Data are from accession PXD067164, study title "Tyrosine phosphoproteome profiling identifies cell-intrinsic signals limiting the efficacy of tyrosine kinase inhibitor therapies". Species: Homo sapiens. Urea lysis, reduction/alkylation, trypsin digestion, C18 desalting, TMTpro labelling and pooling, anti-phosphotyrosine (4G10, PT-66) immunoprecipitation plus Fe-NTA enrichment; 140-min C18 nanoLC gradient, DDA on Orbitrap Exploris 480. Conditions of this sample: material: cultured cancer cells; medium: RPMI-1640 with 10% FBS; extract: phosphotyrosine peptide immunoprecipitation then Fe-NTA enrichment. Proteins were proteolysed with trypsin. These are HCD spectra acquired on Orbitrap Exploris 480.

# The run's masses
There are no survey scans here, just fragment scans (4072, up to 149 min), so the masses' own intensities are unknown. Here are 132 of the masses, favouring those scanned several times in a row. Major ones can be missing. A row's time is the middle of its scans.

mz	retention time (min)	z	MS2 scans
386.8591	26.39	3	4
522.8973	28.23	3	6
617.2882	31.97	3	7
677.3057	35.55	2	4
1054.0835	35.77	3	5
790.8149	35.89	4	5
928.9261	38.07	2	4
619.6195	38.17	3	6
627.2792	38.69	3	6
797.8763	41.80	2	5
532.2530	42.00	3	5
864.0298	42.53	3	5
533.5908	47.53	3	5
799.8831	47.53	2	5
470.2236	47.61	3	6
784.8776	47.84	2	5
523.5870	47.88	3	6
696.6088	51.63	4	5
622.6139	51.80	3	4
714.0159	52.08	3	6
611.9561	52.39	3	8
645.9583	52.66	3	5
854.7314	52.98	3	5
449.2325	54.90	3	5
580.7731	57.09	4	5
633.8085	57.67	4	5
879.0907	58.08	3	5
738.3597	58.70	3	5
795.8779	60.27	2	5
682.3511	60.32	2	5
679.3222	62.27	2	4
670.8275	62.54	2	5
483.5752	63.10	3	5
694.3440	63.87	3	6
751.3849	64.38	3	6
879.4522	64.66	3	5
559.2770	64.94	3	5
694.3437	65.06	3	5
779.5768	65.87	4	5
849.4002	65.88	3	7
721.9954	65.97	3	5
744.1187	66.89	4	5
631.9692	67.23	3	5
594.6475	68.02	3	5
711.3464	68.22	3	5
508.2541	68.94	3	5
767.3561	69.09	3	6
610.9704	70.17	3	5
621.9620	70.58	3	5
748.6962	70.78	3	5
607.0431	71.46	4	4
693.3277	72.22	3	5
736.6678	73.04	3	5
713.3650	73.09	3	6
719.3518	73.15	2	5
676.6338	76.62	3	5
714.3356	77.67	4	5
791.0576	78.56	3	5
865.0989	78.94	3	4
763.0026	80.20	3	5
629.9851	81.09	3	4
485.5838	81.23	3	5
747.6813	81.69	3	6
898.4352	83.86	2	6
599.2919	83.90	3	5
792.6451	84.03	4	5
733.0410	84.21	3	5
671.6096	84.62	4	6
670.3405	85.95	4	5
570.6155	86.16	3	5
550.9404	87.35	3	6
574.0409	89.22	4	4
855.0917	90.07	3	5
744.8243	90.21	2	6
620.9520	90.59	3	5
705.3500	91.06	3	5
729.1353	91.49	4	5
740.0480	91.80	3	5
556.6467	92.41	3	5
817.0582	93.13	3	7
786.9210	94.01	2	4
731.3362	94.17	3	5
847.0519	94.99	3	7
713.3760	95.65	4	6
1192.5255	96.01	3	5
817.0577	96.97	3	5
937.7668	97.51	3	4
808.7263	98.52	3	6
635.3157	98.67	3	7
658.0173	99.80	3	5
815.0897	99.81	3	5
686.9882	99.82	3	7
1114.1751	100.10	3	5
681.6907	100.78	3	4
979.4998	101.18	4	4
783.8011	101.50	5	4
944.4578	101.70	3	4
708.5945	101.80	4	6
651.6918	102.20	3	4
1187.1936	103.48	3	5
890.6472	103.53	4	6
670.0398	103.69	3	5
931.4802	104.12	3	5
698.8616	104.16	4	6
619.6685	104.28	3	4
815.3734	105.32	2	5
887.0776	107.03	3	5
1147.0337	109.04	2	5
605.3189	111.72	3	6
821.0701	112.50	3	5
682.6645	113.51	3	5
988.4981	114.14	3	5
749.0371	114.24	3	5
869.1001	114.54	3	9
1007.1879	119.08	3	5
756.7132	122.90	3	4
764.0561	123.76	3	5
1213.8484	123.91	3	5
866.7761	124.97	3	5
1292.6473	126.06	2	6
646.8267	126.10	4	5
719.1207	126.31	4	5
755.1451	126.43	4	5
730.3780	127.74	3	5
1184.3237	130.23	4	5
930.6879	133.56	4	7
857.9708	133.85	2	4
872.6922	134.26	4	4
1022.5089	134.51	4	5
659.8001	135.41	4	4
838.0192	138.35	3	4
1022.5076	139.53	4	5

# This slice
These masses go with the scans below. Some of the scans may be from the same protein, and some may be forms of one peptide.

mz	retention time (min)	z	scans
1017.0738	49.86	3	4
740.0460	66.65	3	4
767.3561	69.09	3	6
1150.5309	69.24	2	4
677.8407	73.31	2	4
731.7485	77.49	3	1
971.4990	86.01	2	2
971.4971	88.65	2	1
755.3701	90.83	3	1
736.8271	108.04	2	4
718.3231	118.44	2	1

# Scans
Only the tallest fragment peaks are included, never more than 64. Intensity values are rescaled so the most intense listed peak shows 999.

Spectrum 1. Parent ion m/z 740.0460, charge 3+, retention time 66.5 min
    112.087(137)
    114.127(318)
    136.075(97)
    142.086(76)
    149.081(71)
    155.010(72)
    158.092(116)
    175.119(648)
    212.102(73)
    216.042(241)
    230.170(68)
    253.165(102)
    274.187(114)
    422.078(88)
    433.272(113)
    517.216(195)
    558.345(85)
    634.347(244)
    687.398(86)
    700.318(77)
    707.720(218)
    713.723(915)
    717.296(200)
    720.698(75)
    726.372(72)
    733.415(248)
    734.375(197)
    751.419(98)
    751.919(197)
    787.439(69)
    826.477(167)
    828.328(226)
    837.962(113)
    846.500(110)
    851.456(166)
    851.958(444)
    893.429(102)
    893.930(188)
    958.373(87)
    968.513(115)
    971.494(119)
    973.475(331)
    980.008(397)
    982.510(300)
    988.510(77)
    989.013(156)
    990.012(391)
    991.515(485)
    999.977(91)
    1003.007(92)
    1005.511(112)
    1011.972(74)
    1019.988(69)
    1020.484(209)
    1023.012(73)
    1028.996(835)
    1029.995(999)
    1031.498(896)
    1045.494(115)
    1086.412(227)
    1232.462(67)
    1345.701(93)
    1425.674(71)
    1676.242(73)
Hits:
#1 (+304.21)-QGSGVILRQEEAEY(+79.97)VR | 99%
Protein: Adapter molecule crk (CRK, P46108)
Annotated peaks:
Imm-R-17	112.09
Imm-Y	136.08
y1-17	158.09
y1	175.12
Imm-Y(ph)	216.04
y2	274.19
b1	433.27
y3	517.22
b8(2+)	558.35
b4	634.35
y5	717.30
b5	733.42
parent-17(3+)	734.38
b11(2+)	751.42
y6-18	828.33
b6	846.50
b13(2+)	851.46
y15(2+)	893.43
y15(2+)+i	893.93
y8-17	1086.41

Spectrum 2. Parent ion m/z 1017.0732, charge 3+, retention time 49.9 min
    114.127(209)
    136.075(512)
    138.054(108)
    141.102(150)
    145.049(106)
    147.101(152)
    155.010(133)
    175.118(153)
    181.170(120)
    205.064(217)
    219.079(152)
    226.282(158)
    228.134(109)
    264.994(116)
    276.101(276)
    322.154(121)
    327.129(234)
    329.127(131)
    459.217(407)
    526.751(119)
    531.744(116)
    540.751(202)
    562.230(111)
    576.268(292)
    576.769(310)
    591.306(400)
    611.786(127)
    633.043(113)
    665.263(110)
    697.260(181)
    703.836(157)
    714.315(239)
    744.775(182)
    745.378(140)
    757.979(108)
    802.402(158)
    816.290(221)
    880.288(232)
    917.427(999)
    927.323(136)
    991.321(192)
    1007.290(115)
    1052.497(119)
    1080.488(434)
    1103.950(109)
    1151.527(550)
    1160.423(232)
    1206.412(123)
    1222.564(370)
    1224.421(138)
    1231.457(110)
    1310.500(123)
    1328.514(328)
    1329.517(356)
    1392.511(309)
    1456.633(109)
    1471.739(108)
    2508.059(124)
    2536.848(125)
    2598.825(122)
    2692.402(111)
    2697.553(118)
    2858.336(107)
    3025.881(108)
Hits:
#1 (+304.21)-DGGGPGGDYAAM(+15.99)GAC(+57.02)PASEQGY(+79.97)EEM(+15.99)R | 90%
Protein: Receptor tyrosine-protein kinase erbB-3 (ERBB3, P21860)
Annotated peaks:
Imm-Y	136.08
y1	175.12
internal-AM(+15.99)G	276.10
y2	322.15
internal-PGGD	327.13
internal-AC(+57.02)P	329.13
y4-18	562.23
b4	591.31
b6	745.38
b7	802.40
y6-64	816.29
y6	880.29
b8	917.43
y7-17	991.32
a9	1052.50
b9	1080.49
b10	1151.53
y9-64	1160.42
y9-18	1206.41
b11	1222.56
y9	1224.42
y10-64	1231.46
y11-64	1328.51
y11-64+i	1329.52
y11	1392.51

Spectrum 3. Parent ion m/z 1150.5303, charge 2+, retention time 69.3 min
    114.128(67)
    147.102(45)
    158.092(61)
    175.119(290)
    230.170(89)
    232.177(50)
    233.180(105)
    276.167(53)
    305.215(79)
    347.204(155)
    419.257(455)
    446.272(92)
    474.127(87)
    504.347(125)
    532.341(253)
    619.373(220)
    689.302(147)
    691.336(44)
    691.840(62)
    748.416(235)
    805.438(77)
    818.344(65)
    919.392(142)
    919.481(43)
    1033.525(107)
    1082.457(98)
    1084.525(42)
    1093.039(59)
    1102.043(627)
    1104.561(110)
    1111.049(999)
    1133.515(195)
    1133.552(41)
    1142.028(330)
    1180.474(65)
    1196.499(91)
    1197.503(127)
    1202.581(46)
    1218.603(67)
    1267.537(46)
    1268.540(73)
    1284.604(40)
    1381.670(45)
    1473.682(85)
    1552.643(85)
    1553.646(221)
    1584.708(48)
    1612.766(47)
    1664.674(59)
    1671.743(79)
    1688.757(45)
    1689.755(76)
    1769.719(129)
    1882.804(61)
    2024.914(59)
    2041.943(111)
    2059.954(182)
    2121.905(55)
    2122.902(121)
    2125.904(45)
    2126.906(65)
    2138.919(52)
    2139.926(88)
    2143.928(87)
Hits:
#1 (+304.21)-NLSEGNNANYTEY(+79.97)VATR | 99%
Protein: Cyclin-dependent kinase-like 5 (CDKL5, O76039)
Annotated peaks:
y1-17	158.09
y1	175.12
y2	276.17
tag ion	305.22
y3	347.20
b1	419.26
y4	446.27
internal-TEY(+79.97)	474.13
a2	504.35
b2	532.34
b3	619.37
y5	689.30
b4	748.42
b5	805.44
y6	818.34
y7	919.39
b6	919.48
b7	1033.53
y8	1082.46
b8	1104.56
y9	1196.50
y9+i	1197.50
b9	1218.60
y10	1267.54
b10	1381.67
y13	1552.64
y14-17	1664.67

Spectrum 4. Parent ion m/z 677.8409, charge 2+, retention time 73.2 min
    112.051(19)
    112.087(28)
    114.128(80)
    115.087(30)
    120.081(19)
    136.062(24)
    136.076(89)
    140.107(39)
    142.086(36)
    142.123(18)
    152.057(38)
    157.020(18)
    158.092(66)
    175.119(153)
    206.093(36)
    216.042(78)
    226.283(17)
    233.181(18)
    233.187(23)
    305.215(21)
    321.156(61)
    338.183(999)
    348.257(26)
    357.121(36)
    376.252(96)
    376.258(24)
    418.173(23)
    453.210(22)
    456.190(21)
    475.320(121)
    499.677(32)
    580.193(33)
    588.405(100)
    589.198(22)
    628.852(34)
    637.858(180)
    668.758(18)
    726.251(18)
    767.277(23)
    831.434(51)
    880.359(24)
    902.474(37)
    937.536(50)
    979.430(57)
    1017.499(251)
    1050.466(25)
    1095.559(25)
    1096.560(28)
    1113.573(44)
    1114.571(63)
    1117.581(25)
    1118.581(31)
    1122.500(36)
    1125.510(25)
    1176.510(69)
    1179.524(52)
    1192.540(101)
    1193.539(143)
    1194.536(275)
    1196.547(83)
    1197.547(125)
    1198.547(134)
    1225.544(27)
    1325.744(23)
Hits:
#1 (+304.21)-AVLY(+79.97)ADYR | 99%
Protein: Kin of IRRE-like protein 1 (KIRREL1, Q96J84)
Annotated peaks:
Imm-R-17	112.09
Imm-Y	136.08
y1-17	158.09
y1	175.12
Imm-Y(ph)	216.04
tag ion	305.22
y2-17	321.16
y2	338.18
a1	348.26
internal-LY(+79.97)	357.12
b1	376.25
y3	453.21
internal-VLY(+79.97)	456.19
b2	475.32
b3	588.41
parent-98(2+)	628.85
y5	767.28
b4	831.43
y6	880.36
b5	902.47
y7	979.43
b6	1017.50

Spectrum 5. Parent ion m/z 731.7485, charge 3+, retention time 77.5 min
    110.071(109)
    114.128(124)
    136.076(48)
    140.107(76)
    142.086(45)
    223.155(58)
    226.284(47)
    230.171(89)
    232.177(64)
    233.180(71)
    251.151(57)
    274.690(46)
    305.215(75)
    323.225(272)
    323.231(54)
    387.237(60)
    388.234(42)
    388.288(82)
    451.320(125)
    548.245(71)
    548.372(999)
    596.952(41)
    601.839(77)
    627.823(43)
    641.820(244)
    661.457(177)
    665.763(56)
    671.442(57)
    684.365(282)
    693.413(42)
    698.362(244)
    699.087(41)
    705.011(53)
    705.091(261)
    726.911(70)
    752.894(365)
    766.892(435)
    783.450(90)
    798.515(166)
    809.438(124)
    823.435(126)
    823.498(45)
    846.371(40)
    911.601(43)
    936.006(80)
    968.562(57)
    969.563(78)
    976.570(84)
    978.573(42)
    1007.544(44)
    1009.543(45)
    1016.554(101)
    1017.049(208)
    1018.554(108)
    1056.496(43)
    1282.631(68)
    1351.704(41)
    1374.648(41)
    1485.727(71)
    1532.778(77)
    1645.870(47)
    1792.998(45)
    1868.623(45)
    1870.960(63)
Hits:
#1 (+304.21)-M(+15.99)AAK(+304.21)S(+79.97)QPNIPK(+304.21) | 90%
Protein: 7-dehydrocholesterol reductase (DHCR7, Q9UBM7)
Annotated peaks:
y2(2+)	274.69
tag ion	305.22
y1	451.32
y2	548.37
y3	661.46
parent-98(3+)	699.09
b8(2+)	766.89
b9(2+)	823.44
b8	1532.78
b9	1645.87

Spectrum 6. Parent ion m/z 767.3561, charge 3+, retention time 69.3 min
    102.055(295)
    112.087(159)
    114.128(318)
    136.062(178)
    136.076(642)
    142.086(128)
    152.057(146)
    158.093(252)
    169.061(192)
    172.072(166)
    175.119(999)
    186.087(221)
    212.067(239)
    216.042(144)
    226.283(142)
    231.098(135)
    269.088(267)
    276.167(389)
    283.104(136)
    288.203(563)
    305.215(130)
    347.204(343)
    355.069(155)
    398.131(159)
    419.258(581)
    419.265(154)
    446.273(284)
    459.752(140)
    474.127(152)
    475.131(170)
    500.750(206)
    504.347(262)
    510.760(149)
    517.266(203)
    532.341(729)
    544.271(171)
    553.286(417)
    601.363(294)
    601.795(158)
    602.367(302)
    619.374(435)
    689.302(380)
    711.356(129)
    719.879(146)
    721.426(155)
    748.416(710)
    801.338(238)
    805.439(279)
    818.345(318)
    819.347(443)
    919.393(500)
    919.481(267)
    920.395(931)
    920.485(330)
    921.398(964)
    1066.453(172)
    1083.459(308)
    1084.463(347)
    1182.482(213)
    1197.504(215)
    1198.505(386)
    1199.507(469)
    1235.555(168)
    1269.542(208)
Same neutral mass as scan 3, in a different charge state and at about the same time. The peaks in common include scan 3's b6, y1, y2, y3, y4, y5, y6 and y7.
Hits:
#1 (+304.21)-NLSEGNNANYTEY(+79.97)VATR | 99%
Protein: Cyclin-dependent kinase-like 5 (CDKL5, O76039)
Annotated peaks:
Imm-E	102.06
Imm-R-17	112.09
Imm-Y	136.08
y1-17	158.09
y1	175.12
Imm-Y(ph)	216.04
y2	276.17
tag ion	305.22
y3	347.20
b1	419.26
y4	446.27
internal-TEY(+79.97)	474.13
a2	504.35
b2	532.34
b3-18	601.36
b3	619.37
y5	689.30
b4	748.42
b5	805.44
y6	818.35
y7	919.39
b6	919.48

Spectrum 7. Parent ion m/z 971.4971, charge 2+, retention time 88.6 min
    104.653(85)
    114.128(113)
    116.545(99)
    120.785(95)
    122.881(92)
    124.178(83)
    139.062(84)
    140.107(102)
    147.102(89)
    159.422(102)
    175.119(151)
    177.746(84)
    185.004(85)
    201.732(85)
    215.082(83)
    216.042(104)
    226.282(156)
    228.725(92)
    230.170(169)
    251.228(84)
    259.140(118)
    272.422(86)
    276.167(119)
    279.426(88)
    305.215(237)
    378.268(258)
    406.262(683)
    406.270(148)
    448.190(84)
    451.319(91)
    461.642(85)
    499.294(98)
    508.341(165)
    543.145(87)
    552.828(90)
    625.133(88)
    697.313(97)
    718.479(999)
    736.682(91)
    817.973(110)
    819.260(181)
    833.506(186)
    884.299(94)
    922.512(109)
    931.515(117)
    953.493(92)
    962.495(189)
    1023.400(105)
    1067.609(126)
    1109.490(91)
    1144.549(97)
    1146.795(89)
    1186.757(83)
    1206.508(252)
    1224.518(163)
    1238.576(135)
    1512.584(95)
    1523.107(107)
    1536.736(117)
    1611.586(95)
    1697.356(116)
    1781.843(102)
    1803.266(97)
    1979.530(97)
Hits:
#1 (+304.21)-TPY(+79.97)EAYDPIGK(+304.21) | 95%
Protein: Kin of IRRE-like protein 1 (KIRREL1, Q96J84)
Annotated peaks:
Imm-Y(ph)	216.04
tag ion	305.22
a1	378.27
b1	406.26
y1	451.32
y2	508.34
y4	718.48
internal-PY(+79.97)EAYD	819.26
y5	833.51
parent-98(2+)	922.51
parent-18(2+)	962.50
y7	1067.61
b6	1109.49
b7-18	1206.51
b7	1224.52
y10	1536.74

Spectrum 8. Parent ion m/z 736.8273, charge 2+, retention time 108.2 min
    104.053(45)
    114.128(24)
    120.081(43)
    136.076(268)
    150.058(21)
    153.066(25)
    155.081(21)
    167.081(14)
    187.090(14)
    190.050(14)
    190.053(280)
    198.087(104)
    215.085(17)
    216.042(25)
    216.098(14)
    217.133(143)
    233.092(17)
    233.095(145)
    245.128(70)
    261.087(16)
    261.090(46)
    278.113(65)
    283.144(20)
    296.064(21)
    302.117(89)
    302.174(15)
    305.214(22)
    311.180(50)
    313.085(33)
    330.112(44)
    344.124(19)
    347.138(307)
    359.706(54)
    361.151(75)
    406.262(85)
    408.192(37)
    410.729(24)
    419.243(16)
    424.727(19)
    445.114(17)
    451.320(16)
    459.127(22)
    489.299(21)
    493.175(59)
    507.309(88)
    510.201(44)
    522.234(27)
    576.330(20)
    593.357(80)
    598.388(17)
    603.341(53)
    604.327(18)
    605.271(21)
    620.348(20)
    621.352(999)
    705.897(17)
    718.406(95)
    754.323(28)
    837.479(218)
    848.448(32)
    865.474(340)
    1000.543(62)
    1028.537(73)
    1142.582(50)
Hits:
#1 (+304.21)-TTNPFYNT(+79.97)M | 99%
Protein: Protein phosphatase Slingshot homolog 2 (SSH2, Q76I76)
Annotated peaks:
Imm-M	104.05
Imm-F	120.08
Imm-Y	136.08
y1	150.06
internal-TN-18	198.09
internal-TN	216.10
internal-PF-28	217.13
y2-98	233.10
internal-PF	245.13
internal-YN	278.11
internal-NT(+79.97)	296.06
tag ion	305.21
y3-98	347.14
b1	406.26
internal-PFY	408.19
y3	445.11
internal-YNT(+79.97)	459.13
b2-18	489.30
b2	507.31
y4-98	510.20
internal-NPFY	522.23
a3	593.36
b3-18	603.34
b3-17	604.33
b3	621.35
b4	718.41
y6-98	754.32
a5	837.48
b5-17	848.45
b5	865.47
a6	1000.54
b6	1028.54
b7	1142.58

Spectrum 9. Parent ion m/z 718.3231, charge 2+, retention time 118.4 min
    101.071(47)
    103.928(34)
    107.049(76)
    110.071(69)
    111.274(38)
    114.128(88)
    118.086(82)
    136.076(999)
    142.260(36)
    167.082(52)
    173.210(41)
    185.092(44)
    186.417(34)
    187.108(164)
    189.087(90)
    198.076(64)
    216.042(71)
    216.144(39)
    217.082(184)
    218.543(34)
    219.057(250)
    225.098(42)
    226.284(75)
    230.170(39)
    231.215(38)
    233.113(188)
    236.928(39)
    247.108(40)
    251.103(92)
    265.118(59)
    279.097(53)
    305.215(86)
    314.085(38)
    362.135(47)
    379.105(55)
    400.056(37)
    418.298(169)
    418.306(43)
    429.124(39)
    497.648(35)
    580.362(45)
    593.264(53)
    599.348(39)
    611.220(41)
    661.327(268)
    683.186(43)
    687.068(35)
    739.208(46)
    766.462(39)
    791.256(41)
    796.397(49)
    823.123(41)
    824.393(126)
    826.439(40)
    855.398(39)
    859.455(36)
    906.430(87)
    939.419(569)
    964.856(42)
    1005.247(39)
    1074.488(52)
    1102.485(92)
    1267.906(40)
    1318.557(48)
Hits:
#1 (+304.21)-IY(+79.97)YDYTDV | 98%
Protein: G-protein coupled receptor 87 (GPR87, Q9BY21)
Annotated peaks:
y1	118.09
Imm-Y	136.08
internal-TD-28	189.09
Imm-Y(ph)	216.04
internal-TD	217.08
y2	233.11
internal-YT-18	247.11
internal-YD-28	251.10
internal-YT	265.12
internal-YD	279.10
tag ion	305.22
b1	418.30
b2	661.33
a3	796.40
b3	824.39
b4	939.42
a5	1074.49
b5	1102.49
b7	1318.56

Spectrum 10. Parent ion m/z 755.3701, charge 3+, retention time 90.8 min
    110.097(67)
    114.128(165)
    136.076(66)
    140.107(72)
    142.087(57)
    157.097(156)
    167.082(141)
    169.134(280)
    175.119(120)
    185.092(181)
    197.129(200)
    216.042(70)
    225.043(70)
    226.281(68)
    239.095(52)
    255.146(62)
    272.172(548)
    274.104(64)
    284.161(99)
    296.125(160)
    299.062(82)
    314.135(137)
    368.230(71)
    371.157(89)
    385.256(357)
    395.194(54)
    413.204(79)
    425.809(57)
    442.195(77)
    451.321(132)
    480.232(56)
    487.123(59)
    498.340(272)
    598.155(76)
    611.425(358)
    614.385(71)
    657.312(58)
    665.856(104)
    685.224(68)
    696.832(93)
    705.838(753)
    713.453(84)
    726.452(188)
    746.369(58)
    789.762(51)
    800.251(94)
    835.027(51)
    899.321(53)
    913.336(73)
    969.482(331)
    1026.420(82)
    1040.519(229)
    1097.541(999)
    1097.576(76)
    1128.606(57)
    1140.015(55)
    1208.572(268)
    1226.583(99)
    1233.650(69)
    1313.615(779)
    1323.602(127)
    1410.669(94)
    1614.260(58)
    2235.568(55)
Hits:
#1 (+304.21)-DSTMNVSQNLY(+79.97)ELLPR | 80%
Protein: Alpha-2,8-sialyltransferase 8B (ST8SIA2, Q92186), if the peptide is right
Annotated peaks:
Imm-Y	136.08
y1	175.12
Imm-Y(ph)	216.04
y2-17	255.15
y2	272.17
y3-17	368.23
y3	385.26
y4	498.34
y8	1097.54
y9-17	1208.57

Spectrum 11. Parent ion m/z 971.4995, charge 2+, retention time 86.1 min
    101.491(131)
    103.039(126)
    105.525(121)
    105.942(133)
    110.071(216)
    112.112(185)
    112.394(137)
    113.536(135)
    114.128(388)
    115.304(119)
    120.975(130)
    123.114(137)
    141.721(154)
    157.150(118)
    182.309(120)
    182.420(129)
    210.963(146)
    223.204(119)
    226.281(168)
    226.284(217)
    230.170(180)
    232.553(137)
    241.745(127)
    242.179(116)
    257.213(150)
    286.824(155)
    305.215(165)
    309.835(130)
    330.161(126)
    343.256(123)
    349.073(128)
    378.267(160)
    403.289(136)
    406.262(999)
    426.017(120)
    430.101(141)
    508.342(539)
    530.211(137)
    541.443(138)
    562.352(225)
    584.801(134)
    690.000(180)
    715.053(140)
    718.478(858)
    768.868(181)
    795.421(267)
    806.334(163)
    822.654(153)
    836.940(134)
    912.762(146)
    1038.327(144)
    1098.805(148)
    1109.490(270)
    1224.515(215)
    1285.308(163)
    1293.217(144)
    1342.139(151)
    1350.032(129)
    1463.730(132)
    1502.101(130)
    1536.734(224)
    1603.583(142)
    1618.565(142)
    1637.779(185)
The same precursor as scan 7, but 3 min earlier. A modification may sit on another residue here, which would move the fragments between the two sites. Shared peaks include that scan's b1, b6, b7, y2, y4 and y10.
Hits:
#1 (+304.21)-TPYEAY(+79.97)DPIGK(+304.21) | 95%
Protein: Kin of IRRE-like protein 1 (KIRREL1, Q96J84)
Annotated peaks:
tag ion	305.22
a1	378.27
b1	406.26
internal-AY(+79.97)D	430.10
y2	508.34
y4	718.48
y10(2+)	768.87
b4	795.42
b6	1109.49
b7	1224.52
y10	1536.73

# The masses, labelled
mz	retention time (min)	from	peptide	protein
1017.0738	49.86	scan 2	(+304.21)-DGGGPGGDYAAM(+15.99)GAC(+57.02)PASEQGY(+79.97)EEM(+15.99)R	ERBB3
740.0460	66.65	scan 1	(+304.21)-QGSGVILRQEEAEY(+79.97)VR	CRK
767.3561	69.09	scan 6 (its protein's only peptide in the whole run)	(+304.21)-NLSEGNNANYTEY(+79.97)VATR	CDKL5 (rests on one peptide)
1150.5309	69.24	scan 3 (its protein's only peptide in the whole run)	(+304.21)-NLSEGNNANYTEY(+79.97)VATR	CDKL5 (rests on one peptide)
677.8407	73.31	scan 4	(+304.21)-AVLY(+79.97)ADYR	KIRREL1
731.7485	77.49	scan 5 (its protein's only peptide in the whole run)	(+304.21)-M(+15.99)AAK(+304.21)S(+79.97)QPNIPK(+304.21)	DHCR7 (rests on one peptide)
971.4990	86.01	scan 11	(+304.21)-TPYEAY(+79.97)DPIGK(+304.21)	KIRREL1
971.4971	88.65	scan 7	(+304.21)-TPY(+79.97)EAYDPIGK(+304.21)	KIRREL1
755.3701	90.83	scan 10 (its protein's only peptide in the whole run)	(+304.21)-DSTMNVSQNLY(+79.97)ELLPR (uncertain)	ST8SIA2, if the peptide is right (rests on one peptide)
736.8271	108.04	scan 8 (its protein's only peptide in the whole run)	(+304.21)-TTNPFYNT(+79.97)M	SSH2 (rests on one peptide)
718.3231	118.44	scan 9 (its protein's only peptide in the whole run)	(+304.21)-IY(+79.97)YDYTDV	GPR87 (rests on one peptide)

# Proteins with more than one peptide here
- Scans 4, 7 and 11: 2 peptides of Kin of IRRE-like protein 1 (KIRREL1, Q96J84). These scans cover residues 619-626 and 719-729 of its 757 residues.